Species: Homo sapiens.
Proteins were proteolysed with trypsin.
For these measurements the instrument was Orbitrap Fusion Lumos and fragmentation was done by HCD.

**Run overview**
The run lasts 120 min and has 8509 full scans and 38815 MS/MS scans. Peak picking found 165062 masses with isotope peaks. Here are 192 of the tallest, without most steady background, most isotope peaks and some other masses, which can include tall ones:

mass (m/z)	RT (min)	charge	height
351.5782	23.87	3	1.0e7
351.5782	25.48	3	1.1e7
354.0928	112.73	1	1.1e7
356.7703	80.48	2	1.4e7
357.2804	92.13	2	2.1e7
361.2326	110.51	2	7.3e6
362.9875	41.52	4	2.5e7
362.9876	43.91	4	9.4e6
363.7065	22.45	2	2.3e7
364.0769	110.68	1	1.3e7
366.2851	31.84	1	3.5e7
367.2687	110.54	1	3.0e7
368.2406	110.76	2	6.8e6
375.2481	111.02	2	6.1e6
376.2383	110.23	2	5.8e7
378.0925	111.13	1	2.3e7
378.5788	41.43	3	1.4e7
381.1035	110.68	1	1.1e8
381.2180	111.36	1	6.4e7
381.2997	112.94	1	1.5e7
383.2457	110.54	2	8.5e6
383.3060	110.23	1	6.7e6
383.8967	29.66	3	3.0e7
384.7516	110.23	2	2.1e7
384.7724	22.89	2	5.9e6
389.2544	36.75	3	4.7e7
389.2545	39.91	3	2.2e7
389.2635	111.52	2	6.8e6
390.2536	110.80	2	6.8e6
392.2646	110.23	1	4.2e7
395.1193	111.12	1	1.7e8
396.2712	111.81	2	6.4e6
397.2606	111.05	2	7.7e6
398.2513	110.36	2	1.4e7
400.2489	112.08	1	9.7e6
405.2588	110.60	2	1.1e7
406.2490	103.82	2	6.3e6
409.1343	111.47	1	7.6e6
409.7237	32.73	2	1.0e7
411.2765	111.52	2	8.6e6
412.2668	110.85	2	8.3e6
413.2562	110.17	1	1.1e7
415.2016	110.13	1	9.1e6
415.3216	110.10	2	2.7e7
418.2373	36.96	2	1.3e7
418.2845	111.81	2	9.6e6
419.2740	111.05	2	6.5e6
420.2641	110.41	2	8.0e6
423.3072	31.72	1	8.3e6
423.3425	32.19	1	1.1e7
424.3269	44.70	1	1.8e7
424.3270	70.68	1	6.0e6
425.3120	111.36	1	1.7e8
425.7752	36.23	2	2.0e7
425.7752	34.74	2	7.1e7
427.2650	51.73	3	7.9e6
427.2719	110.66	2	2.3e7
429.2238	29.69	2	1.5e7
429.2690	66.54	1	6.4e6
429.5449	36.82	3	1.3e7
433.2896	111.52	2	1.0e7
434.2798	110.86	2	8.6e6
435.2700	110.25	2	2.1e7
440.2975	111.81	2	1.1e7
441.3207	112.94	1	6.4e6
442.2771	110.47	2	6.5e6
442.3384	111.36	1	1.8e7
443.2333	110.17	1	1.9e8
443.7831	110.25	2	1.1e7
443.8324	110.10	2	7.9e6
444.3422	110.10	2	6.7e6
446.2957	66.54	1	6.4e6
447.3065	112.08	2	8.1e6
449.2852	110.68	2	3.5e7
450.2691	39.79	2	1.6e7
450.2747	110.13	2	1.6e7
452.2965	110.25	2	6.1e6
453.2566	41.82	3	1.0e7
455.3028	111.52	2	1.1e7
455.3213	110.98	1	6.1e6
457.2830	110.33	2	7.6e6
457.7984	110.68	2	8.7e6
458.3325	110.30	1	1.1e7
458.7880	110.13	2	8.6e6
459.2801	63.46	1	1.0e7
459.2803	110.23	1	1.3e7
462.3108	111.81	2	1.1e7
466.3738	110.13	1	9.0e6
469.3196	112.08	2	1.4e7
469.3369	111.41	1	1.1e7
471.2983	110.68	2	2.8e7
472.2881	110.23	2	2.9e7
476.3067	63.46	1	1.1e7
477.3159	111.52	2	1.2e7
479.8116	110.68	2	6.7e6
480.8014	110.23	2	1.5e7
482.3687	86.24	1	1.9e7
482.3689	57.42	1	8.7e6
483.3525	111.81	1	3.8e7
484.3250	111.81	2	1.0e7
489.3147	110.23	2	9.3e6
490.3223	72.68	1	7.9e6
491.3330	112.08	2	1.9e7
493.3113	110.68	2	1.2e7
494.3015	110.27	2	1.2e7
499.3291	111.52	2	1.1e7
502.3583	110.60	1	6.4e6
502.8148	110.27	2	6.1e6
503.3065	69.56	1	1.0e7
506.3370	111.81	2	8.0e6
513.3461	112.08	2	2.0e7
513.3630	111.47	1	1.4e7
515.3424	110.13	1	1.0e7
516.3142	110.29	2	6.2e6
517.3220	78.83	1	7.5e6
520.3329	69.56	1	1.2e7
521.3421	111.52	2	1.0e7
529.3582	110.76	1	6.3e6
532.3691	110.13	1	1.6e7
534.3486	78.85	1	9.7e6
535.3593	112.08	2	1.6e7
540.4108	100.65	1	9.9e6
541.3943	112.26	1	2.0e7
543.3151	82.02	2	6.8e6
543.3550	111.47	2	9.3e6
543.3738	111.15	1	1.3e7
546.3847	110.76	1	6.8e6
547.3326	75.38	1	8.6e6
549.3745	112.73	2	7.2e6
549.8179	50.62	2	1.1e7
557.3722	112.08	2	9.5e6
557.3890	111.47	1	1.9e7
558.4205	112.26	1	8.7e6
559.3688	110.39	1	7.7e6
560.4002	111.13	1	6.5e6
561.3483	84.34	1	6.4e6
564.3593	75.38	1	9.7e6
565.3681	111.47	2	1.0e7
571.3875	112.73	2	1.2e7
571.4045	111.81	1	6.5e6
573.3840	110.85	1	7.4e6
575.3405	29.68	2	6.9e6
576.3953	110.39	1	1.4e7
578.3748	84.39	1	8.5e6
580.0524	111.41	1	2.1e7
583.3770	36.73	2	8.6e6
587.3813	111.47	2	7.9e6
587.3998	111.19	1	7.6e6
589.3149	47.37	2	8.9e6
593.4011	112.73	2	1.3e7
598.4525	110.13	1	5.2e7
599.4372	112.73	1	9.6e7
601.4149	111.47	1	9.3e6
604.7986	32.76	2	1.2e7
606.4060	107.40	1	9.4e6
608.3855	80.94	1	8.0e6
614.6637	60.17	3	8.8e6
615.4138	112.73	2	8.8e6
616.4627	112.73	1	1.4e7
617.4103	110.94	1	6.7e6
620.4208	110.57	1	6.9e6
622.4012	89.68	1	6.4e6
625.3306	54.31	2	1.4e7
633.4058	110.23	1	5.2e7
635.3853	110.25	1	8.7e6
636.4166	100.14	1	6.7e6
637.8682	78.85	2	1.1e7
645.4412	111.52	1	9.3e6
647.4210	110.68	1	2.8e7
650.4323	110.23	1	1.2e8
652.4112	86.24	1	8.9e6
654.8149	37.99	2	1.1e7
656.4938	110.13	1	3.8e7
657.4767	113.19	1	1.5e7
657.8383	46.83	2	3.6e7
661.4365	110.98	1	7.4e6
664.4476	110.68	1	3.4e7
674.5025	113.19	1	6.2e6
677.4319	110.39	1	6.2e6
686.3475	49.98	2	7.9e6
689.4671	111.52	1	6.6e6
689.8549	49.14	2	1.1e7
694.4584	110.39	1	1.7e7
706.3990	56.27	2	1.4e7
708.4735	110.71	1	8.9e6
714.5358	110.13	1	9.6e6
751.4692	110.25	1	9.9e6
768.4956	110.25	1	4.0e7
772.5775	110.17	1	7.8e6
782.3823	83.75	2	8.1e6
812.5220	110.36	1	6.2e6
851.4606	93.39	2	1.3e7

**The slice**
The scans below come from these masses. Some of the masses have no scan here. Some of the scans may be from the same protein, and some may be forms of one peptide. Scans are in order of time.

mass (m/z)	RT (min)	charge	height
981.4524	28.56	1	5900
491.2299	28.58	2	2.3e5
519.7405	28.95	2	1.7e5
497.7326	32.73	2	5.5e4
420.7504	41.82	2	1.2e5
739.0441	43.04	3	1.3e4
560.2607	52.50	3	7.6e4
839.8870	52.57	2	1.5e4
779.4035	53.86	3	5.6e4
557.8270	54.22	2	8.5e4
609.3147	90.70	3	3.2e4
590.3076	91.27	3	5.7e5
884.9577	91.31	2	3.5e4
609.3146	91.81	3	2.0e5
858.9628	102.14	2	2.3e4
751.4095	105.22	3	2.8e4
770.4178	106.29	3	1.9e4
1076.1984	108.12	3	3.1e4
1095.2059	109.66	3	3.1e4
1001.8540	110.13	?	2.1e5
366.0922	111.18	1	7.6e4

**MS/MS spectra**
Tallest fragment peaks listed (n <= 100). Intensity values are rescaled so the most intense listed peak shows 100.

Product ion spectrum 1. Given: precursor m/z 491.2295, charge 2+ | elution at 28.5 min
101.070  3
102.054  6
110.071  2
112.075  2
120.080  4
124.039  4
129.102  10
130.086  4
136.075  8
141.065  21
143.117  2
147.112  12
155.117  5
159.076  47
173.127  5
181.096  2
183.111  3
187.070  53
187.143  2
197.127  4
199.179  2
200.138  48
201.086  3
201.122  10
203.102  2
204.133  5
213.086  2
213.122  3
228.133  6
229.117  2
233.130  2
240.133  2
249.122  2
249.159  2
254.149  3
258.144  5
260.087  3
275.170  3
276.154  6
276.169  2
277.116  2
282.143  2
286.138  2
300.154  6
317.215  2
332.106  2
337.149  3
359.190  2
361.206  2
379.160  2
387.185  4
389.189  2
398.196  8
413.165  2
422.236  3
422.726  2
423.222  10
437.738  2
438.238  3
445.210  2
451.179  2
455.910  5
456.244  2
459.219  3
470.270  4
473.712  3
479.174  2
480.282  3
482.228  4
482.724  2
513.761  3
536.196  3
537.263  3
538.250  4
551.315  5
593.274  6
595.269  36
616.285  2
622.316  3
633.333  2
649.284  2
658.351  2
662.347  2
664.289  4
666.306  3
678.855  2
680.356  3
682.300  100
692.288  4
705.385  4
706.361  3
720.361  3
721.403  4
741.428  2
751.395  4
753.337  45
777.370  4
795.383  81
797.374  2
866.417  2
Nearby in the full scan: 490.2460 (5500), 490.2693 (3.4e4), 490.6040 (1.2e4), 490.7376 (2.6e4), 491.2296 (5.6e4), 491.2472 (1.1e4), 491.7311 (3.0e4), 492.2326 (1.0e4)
Fragment ions: 147.112 (y1); 276.154 (y2); 423.222 (y3); 538.250 (y4); 595.269 (y5); 682.300 (y6); 795.383 (y7); 398.196 (y7(2+)); 187.070 (b2); 300.154 (b3); 387.185 (b4); 129.102 (y1-H2O); 130.086 (y1-NH3); 258.144 (y2-H2O); 664.289 (y6-H2O); 777.370 (y7-H2O); 389.189 (y7-H2O(2+)); 282.143 (b3-H2O); 159.076 (a2); 359.190 (a4); 173.127 (int LS-CO); 183.111 (int LS-H2O); 201.122 (int LS); 249.122 (int FE-CO); 260.087 (int SGD); 277.116 (int FE); 102.054 (imm E); 120.080 (imm F)
Matches:
1) GELSGDFEK, very strong

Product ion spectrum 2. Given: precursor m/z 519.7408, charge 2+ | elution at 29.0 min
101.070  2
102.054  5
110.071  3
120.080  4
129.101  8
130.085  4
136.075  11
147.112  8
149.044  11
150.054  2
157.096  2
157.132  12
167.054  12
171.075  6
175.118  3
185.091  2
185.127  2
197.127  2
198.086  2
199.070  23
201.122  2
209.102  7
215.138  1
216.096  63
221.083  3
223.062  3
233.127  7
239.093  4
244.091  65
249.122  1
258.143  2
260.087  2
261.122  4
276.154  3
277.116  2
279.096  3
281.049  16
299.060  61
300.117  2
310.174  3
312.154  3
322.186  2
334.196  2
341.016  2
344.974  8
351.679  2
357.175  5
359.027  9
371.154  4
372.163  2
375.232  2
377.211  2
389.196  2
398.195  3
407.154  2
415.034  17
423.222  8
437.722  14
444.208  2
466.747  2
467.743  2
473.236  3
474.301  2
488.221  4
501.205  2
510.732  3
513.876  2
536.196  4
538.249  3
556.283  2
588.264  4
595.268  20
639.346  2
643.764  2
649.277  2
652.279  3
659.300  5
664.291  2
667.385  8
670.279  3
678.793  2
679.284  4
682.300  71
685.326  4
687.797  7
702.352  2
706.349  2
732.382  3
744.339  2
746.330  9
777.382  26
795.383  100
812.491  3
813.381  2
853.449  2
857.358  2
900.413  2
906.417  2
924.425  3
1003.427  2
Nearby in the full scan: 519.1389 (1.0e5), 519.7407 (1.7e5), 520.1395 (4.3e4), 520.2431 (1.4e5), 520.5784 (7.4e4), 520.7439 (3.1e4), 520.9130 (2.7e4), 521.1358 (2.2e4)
Compared with scan 1, the neutral mass is about 57.02 Da heavier. Recurring here: scan 1's y1, y2, y3, y4, y5, y6, y7 and y7(2+). Moved by the same mass: that scan's b2 to 244.091, b3 to 357.175, b4 to 444.208.
Fragment ions: 147.112 (y1); 276.154 (y2); 423.222 (y3); 538.249 (y4); 595.268 (y5); 682.300 (y6); 795.383 (y7); 398.195 (y7(2+)); 924.425 (y8); 244.091 (b2); 357.175 (b3); 444.208 (b4); 129.101 (y1-H2O); 130.085 (y1-NH3); 258.143 (y2-H2O); 664.291 (y6-H2O); 906.417 (y8-H2O); 216.096 (a2); 510.732 (prec-H2O(2+)); 201.122 (int LS); 249.122 (int FE-CO); 260.087 (int SGD); 277.116 (int FE); 407.154 (int SGDF); 102.054 (imm E); 120.080 (imm F)
Matches:
1) [Carbamidomethyl]-GELSGDFEK, moderate

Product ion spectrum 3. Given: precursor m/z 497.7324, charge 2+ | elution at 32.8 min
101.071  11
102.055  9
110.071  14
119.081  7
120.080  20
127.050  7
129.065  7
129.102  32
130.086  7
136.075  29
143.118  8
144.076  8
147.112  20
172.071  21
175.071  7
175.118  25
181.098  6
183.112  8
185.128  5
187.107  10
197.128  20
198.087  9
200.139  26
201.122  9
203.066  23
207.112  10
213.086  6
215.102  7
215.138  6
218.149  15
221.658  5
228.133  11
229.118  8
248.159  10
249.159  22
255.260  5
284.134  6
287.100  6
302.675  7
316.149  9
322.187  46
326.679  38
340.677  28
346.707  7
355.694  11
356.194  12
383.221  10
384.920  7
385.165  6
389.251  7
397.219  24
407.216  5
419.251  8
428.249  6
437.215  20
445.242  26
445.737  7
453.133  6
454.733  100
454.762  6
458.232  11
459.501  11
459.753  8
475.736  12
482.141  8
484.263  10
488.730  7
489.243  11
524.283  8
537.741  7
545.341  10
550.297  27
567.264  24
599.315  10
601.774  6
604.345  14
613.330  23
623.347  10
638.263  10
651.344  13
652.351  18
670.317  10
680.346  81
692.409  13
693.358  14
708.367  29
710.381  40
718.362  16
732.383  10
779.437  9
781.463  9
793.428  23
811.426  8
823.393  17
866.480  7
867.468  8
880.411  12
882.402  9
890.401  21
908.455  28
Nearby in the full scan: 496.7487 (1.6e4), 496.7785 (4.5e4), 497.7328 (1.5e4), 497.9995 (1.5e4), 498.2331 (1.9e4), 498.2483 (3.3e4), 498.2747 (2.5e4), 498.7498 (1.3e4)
Fragment ions: 175.118 (y1); 322.187 (y2); 437.215 (y3); 550.297 (y4); 651.344 (y5); 708.367 (y6); 823.393 (y7); 880.411 (y8); 172.071 (b2); 287.100 (b3); 144.076 (a2); 488.730 (prec-H2O(2+)); 120.080 (imm F)
Matches:
1) NGDGTIDFR, very strong

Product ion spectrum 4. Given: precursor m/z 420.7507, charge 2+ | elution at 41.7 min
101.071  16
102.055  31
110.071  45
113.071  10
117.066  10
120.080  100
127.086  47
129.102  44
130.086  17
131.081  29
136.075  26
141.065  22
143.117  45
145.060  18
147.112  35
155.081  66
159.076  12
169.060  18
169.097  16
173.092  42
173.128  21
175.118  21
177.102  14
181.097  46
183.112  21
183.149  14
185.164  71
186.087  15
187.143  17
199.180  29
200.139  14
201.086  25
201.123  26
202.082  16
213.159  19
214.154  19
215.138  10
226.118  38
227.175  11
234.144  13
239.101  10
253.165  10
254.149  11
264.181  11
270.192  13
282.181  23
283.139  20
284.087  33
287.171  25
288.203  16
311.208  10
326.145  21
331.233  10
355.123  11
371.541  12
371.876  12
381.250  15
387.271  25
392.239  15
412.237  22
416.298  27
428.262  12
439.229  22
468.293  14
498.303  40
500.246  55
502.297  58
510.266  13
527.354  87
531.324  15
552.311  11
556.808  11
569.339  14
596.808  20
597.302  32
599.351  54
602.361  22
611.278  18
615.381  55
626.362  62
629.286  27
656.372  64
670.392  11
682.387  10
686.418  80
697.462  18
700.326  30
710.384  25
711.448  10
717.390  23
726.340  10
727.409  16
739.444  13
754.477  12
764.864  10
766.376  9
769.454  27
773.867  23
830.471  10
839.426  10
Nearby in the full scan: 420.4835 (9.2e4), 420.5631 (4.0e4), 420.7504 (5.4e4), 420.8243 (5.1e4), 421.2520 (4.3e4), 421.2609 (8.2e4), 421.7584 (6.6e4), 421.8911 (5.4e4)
Fragment ions: 175.118 (y1); 288.203 (y2); 387.271 (y3); 502.297 (y4); 615.381 (y5); 686.418 (y6); 392.239 (y7(2+)); 155.081 (b2); 226.118 (b3); 270.192 (y2-H2O); 127.086 (a2); 412.237 (prec-NH3(2+))
Matches:
1) GPALDVIR, very strong

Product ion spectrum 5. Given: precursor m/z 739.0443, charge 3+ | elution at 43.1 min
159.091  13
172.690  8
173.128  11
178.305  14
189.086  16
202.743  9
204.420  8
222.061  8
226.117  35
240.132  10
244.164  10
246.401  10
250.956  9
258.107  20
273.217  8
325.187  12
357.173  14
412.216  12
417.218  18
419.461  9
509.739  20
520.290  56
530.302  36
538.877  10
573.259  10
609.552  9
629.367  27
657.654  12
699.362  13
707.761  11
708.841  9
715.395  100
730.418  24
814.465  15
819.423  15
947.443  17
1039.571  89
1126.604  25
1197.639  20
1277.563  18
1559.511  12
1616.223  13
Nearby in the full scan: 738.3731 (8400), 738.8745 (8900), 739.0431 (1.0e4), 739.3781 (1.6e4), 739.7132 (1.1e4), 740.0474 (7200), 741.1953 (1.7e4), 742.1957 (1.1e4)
Fragment ions: 244.164 (y2); 715.395 (y7); 814.465 (y8); 1039.571 (y10); 520.290 (y10(2+)); 1126.604 (y11); 1197.639 (y12); 189.086 (b2); 947.443 (b10); 258.107 (b3-H2O); 357.173 (b4-H2O); 226.117 (int PQ); 325.187 (int PQV); 412.216 (int SPQV)
Matches:
1) STSVSSQAAQAASPQVPATTTPK, strong

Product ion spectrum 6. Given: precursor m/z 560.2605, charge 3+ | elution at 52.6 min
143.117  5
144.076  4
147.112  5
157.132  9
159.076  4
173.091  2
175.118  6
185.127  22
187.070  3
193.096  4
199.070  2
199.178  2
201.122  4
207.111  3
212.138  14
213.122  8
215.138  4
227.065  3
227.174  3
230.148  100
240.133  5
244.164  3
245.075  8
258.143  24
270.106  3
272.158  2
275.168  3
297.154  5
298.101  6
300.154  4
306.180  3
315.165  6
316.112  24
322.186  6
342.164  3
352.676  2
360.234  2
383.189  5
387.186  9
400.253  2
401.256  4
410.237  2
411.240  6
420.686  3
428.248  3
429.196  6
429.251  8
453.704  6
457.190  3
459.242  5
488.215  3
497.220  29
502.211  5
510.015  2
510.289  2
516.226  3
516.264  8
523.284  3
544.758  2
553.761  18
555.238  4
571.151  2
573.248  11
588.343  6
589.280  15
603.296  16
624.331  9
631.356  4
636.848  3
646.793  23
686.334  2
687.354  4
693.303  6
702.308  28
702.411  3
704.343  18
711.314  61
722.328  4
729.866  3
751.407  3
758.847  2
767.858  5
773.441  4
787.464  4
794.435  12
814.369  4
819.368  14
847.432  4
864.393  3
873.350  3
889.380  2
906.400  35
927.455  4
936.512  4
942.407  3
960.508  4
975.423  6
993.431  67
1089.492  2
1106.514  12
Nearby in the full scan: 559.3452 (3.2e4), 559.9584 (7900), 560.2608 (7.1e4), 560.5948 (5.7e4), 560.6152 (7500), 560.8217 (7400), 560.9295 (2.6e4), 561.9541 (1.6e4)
Fragment ions: 175.118 (y1); 322.186 (y2); 459.242 (y3); 516.264 (y4); 603.296 (y5); 704.343 (y6); 352.676 (y6(2+)); 819.368 (y7); 906.400 (y8); 453.704 (y8(2+)); 993.431 (y9); 497.220 (y9(2+)); 1106.514 (y10); 553.761 (y10(2+)); 589.280 (y11(2+)); 646.793 (y12(2+)); 711.314 (y13(2+)); 767.858 (y14(2+)); 258.143 (b2); 387.186 (b3); 502.211 (b4); 573.248 (b5); 686.334 (b6); 975.423 (b9); 889.380 (y8-NH3); 488.215 (y9-H2O(2+)); 1089.492 (y10-NH3); 544.758 (y10-H2O(2+)); 702.308 (y13-H2O(2+)); 758.847 (y14-H2O(2+)); 240.133 (b2-H2O); 555.238 (b5-H2O); 230.148 (a2); 157.132 (int AL-CO); 159.076 (int DA-CO); 185.127 (int AL); 187.070 (int DA); 201.122 (int LS); 227.065 (int ED-H2O); 245.075 (int ED); 272.158 (int ALS); 298.101 (int EDA-H2O); 300.154 (int DAL); 316.112 (int EDA); 429.196 (int LEDA)
Matches:
1) [Carbamidomethyl]-SLEDALSSDTSGHFR, strong

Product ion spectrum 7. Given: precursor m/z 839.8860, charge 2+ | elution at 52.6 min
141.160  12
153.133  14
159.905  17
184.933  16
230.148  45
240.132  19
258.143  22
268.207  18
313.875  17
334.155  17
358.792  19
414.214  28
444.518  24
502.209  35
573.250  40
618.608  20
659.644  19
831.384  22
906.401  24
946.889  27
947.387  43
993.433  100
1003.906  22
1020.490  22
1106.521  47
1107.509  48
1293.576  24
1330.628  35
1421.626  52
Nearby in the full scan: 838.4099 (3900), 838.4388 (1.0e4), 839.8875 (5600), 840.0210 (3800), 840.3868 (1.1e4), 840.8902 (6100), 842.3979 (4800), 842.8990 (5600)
Fragment ions: 906.401 (y8); 993.433 (y9); 1106.521 (y10); 1421.626 (y13); 258.143 (b2); 502.209 (b4); 573.250 (b5); 240.132 (b2-H2O); 230.148 (a2)
Matches:
1) [Carbamidomethyl]-SLEDALSSDTSGHFR, very weak

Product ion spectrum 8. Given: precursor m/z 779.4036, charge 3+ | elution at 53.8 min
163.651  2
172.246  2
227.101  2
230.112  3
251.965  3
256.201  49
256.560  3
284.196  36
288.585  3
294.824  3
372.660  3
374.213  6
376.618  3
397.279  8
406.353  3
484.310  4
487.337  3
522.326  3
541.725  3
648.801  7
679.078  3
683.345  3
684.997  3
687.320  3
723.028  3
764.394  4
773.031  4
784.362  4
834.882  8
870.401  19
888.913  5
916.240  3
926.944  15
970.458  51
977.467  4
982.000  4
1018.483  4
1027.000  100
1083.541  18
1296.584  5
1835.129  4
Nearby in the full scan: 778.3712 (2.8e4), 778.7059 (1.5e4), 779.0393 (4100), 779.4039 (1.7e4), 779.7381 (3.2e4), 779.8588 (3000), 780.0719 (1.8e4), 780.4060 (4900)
Fragment ions: 374.213 (y3); 687.320 (y12(2+)); 784.362 (y14(2+)); 834.882 (y15(2+)); 870.401 (y16(2+)); 926.944 (y17(2+)); 970.458 (y18(2+)); 1027.000 (y19(2+)); 1083.541 (y20(2+)); 284.196 (b2); 397.279 (b3); 484.310 (b4); 982.000 (b18(2+)); 1018.483 (y19-NH3(2+)); 256.201 (a2); 230.112 (int ATG)
Matches:
1) [Carbamidomethyl]-ILISLATGHREEGGENLDQAR, very weak

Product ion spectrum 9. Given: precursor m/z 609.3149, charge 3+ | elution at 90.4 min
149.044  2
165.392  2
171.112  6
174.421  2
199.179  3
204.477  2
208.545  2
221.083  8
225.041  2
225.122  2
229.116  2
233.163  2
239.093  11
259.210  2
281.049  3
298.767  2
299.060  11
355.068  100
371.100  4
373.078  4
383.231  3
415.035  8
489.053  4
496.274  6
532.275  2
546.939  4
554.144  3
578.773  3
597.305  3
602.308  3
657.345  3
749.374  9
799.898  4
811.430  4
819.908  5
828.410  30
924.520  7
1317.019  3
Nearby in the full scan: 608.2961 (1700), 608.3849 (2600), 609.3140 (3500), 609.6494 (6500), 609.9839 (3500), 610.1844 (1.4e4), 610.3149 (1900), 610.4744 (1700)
Fragment ions: 811.430 (y6); 924.520 (y7); 749.374 (y12(2+)); 799.898 (y13(2+)); 828.410 (y14(2+)); 171.112 (b2)
Matches:
1) GLGTDEDTIIDIITH[Carbamidomethyl]R, very weak
2) GLGTDEDTIID[Carbamidomethyl]IITHR, very weak

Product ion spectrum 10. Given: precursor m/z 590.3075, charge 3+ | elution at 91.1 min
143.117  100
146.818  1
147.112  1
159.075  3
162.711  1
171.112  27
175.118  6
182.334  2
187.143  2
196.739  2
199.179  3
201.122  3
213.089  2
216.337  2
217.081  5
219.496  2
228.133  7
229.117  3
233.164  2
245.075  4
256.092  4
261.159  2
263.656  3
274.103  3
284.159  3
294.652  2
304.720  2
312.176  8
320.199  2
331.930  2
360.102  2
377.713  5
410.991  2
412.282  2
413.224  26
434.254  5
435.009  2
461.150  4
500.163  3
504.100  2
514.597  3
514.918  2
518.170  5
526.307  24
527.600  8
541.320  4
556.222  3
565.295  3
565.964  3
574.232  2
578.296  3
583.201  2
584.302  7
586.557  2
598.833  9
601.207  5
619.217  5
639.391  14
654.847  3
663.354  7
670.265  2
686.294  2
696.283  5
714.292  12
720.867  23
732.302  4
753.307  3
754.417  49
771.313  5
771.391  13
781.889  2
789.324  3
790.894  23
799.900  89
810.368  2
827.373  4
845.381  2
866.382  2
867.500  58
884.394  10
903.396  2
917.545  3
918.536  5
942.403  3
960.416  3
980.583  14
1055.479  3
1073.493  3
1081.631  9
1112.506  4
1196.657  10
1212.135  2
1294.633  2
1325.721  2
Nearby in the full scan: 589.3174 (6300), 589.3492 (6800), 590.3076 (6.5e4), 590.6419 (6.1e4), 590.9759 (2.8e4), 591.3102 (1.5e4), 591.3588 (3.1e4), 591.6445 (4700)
Fragment ions: 175.118 (y1); 312.176 (y2); 413.224 (y3); 526.307 (y4); 263.656 (y4(2+)); 639.391 (y5); 320.199 (y5(2+)); 754.417 (y6); 377.713 (y6(2+)); 867.500 (y7); 434.254 (y7(2+)); 980.583 (y8); 1081.631 (y9); 541.320 (y9(2+)); 1196.657 (y10); 598.833 (y10(2+)); 663.354 (y11(2+)); 720.867 (y12(2+)); 771.391 (y13(2+)); 514.597 (y13(3+)); 799.900 (y14(2+)); 171.112 (b2); 228.133 (b3); 789.324 (b8); 790.894 (y14-H2O(2+)); 670.265 (b7-H2O); 771.313 (b8-H2O); 884.394 (b9-H2O); 1112.506 (b11-H2O); 143.117 (a2); 584.302 (prec-H2O(3+)); 159.075 (int GT); 201.122 (int ID-CO); 217.081 (int TD); 229.117 (int ID); 245.075 (int DE); 256.092 (int GTD-H2O); 274.103 (int GTD); 360.102 (int DED); 461.150 (int TDED)
Matches:
1) GLGTDEDTIIDIITHR, very strong

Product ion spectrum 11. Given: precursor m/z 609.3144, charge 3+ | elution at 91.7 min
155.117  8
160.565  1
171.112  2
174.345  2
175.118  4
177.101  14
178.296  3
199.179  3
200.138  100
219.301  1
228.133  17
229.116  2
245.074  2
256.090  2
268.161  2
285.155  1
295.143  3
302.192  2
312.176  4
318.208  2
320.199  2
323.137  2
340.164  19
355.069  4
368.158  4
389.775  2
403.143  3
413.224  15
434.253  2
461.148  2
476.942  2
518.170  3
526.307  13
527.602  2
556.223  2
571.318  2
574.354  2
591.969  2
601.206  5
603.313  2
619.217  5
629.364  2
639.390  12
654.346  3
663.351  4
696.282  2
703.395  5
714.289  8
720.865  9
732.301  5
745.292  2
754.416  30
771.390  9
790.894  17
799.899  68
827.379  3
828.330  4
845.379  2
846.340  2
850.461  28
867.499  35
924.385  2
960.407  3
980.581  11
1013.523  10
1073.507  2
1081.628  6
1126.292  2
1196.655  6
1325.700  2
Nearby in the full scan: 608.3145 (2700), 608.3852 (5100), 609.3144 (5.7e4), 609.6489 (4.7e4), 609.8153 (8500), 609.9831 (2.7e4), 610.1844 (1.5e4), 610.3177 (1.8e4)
Compared with scan 10, the neutral mass is about 57.02 Da heavier. Recurring here: scan 10's y7(2+), y8, y9, y10, y11(2+), y12(2+), y13(2+) and y14(2+). Moved by the same mass: scan 10's b2 to 228.133, b3 to 285.155, b8 to 846.340.
Fragment ions: 175.118 (y1); 312.176 (y2); 413.224 (y3); 526.307 (y4); 639.390 (y5); 320.199 (y5(2+)); 754.416 (y6); 867.499 (y7); 434.253 (y7(2+)); 980.581 (y8); 1081.628 (y9); 1196.655 (y10); 1325.700 (y11); 663.351 (y11(2+)); 720.865 (y12(2+)); 771.390 (y13(2+)); 799.899 (y14(2+)); 228.133 (b2); 285.155 (b3); 745.292 (b7); 846.340 (b8); 654.346 (y11-H2O(2+)); 790.894 (y14-H2O(2+)); 828.330 (b8-H2O); 200.138 (a2); 603.313 (prec-H2O(3+)); 171.112 (int LG); 229.116 (int ID); 245.074 (int DE); 403.143 (int GTDE); 461.148 (int TDED)
Matches:
1) [Carbamidomethyl]-GLGTDEDTIIDIITHR, moderate

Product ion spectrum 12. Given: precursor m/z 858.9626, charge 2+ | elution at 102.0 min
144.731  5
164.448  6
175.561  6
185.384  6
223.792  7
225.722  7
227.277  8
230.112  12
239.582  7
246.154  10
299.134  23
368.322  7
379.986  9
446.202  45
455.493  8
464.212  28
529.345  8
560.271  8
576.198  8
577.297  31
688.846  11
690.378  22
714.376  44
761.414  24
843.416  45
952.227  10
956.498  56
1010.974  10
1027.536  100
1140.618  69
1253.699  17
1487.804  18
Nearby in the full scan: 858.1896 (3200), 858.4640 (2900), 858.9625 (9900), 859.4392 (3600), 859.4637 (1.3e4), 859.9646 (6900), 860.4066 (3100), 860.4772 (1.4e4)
Fragment ions: 246.154 (y2); 714.376 (y6); 843.416 (y7); 956.498 (y8); 1027.536 (y9); 1140.618 (y10); 1253.699 (y11); 1487.804 (y13); 230.112 (b2); 464.212 (b4); 577.297 (b5); 690.378 (b6); 761.414 (b7); 299.134 (b3-H2O); 446.202 (b4-H2O)
Matches:
1) [Carbamidomethyl]-ATSFLLALEPELEAR, moderate

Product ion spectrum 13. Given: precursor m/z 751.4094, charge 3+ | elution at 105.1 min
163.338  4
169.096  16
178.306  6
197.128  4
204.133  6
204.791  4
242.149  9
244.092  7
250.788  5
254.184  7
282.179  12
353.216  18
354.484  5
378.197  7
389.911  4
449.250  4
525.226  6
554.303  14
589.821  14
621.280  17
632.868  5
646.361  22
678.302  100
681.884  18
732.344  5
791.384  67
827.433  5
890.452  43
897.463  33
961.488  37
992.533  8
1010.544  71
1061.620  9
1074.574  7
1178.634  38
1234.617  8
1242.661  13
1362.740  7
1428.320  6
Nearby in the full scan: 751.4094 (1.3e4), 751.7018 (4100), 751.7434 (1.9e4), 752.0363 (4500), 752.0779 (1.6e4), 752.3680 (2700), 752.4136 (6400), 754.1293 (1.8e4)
Fragment ions: 204.133 (y2); 378.197 (y4); 621.280 (y6); 678.302 (y7); 791.384 (y8); 890.452 (y9); 961.488 (y10); 1074.574 (y11); 1242.661 (y13); 242.149 (b3); 897.463 (b9); 1010.544 (b10); 1178.634 (b12); 992.533 (b10-H2O); 169.096 (int PA); 244.092 (int QD); 282.179 (int ALP); 353.216 (int ALPA)
Matches:
1) ALGVEQDLALPAIAVIGDQSSGK, very strong

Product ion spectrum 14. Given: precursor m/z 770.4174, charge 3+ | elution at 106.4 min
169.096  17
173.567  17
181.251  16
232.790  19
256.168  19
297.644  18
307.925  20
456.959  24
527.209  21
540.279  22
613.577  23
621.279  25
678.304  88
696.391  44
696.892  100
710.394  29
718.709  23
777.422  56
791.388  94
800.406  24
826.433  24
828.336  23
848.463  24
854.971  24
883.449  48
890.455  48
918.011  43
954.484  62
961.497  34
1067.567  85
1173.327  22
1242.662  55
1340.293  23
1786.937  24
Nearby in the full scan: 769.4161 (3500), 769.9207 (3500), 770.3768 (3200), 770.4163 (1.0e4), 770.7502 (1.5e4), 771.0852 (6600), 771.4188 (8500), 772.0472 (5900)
Fragment ions: 621.279 (y6); 678.304 (y7); 791.388 (y8); 890.455 (y9); 961.497 (y10); 1242.662 (y13); 883.449 (b8); 954.484 (b9); 1067.567 (b10); 1786.937 (b18-NH3); 169.096 (int PA)
Matches:
1) [Carbamidomethyl]-ALGVEQDLALPAIAVIGDQSSGK, very weak
2) ALGVEQD[Carbamidomethyl]LALPAIAVIGDQSSGK, very weak
3) ALGVE[Carbamidomethyl]QDLALPAIAVIGDQSSGK, very weak

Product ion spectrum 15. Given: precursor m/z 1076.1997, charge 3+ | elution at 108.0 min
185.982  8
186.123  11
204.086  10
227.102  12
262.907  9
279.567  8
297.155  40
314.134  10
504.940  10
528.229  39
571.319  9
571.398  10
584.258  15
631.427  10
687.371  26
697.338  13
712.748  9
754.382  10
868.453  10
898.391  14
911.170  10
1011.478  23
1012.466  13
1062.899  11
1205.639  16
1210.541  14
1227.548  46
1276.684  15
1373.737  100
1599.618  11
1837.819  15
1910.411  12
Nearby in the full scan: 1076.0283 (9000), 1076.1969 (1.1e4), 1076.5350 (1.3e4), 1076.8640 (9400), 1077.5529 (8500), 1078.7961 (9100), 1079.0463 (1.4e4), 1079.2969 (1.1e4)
Fragment ions: 1205.639 (y10); 1276.684 (y11); 1373.737 (y12); 687.371 (y12(2+)); 584.258 (b5); 697.338 (b6); 1011.478 (b8); 1227.548 (b10); 227.102 (int PE); 297.155 (int PAQ); 314.134 (int SEP); 528.229 (int PESVD)
Matches:
1) IPEDEIWQSEPESVDVPAQPITTTFLER, strong

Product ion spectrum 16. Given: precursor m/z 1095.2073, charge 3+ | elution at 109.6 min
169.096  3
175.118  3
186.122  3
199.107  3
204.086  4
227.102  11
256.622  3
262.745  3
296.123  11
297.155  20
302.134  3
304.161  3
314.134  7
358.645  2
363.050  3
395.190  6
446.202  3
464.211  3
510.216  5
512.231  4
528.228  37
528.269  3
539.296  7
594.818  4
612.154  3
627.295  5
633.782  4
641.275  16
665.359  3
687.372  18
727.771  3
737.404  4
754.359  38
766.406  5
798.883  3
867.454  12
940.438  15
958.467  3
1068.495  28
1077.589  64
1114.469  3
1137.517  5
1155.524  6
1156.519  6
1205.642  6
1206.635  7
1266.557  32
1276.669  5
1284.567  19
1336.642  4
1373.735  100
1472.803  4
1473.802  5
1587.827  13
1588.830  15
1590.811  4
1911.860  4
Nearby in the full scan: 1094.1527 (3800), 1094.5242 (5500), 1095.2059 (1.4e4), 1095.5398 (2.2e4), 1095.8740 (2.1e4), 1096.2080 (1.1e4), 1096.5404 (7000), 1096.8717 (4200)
Compared with scan 15, this peptide measures about 57.02 Da heavier. Shared peaks include scan 15's y10, y12 and y12(2+). Moved by the same mass: that scan's b5 to 641.275, b6 to 754.359, b8 to 1068.495, b10 to 1284.567.
Fragment ions: 175.118 (y1); 304.161 (y2); 665.359 (y5); 766.406 (y6); 867.454 (y7); 1077.589 (y9); 539.296 (y9(2+)); 1205.642 (y10); 1373.735 (y12); 687.372 (y12(2+)); 1472.803 (y13); 1587.827 (y14); 512.231 (b4); 641.275 (b5); 754.359 (b6); 940.438 (b7); 1068.495 (b8); 1155.524 (b9); 1284.567 (b10); 594.818 (y10-NH3(2+)); 1137.517 (b9-H2O); 1266.557 (b10-H2O); 169.096 (int PA); 199.107 (int PE-CO); 227.102 (int PE); 296.123 (int SEP-H2O); 297.155 (int PAQ); 302.134 (int SVD); 314.134 (int SEP); 528.228 (int PESVD); 627.295 (int PESVDV); 1156.519 (b9+i); 1206.635 (y10+i); 1473.802 (y13+i); 1588.830 (y14+i)
Matches:
1) [Carbamidomethyl]-IPEDEIWQSEPESVDVPAQPITTTFLER, moderate

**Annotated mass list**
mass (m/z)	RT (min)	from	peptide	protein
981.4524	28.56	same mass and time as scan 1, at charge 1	GELSGDFEK	ANXA6
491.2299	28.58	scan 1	GELSGDFEK	ANXA6
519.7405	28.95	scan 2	[Carbamidomethyl]-GELSGDFEK (uncertain)	ANXA6, if the peptide is right
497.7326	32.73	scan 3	NGDGTIDFR	VSNL1 (or a close relative)
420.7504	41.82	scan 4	GPALDVIR	MOAP1
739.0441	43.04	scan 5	STSVSSQAAQAASPQVPATTTPK	DST
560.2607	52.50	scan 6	[Carbamidomethyl]-SLEDALSSDTSGHFR	ANXA6
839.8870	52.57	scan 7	[Carbamidomethyl]-SLEDALSSDTSGHFR (only a guess)	ANXA6, if the peptide is right
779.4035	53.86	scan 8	[Carbamidomethyl]-ILISLATGHREEGGENLDQAR (only a guess)	ANXA6, if the peptide is right
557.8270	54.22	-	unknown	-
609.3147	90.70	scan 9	GLGTDEDTIIDIITH[Carbamidomethyl]R (only a guess)	ANXA6, if the peptide is right
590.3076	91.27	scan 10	GLGTDEDTIIDIITHR	ANXA6
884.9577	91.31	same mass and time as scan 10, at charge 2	GLGTDEDTIIDIITHR	ANXA6
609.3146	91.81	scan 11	[Carbamidomethyl]-GLGTDEDTIIDIITHR (uncertain)	ANXA6, if the peptide is right
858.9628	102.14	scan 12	[Carbamidomethyl]-ATSFLLALEPELEAR (uncertain)	RPN1, if the peptide is right
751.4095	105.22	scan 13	ALGVEQDLALPAIAVIGDQSSGK	MX1 (or a close relative)
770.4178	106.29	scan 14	[Carbamidomethyl]-ALGVEQDLALPAIAVIGDQSSGK (only a guess)	MX1 (or a close relative), if the peptide is right
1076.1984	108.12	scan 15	IPEDEIWQSEPESVDVPAQPITTTFLER	MAOB
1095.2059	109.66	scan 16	[Carbamidomethyl]-IPEDEIWQSEPESVDVPAQPITTTFLER (uncertain)	MAOB, if the peptide is right
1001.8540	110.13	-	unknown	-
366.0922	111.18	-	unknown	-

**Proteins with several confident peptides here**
- Scans 1, 6 and 10: 3 peptides of Annexin A6 (ANXA6, P08133). These scans cover residues 232-240, 378-393 and 484-498 of its 673 residues. Scans 2, 7, 8, 9 and 11 may belong here too.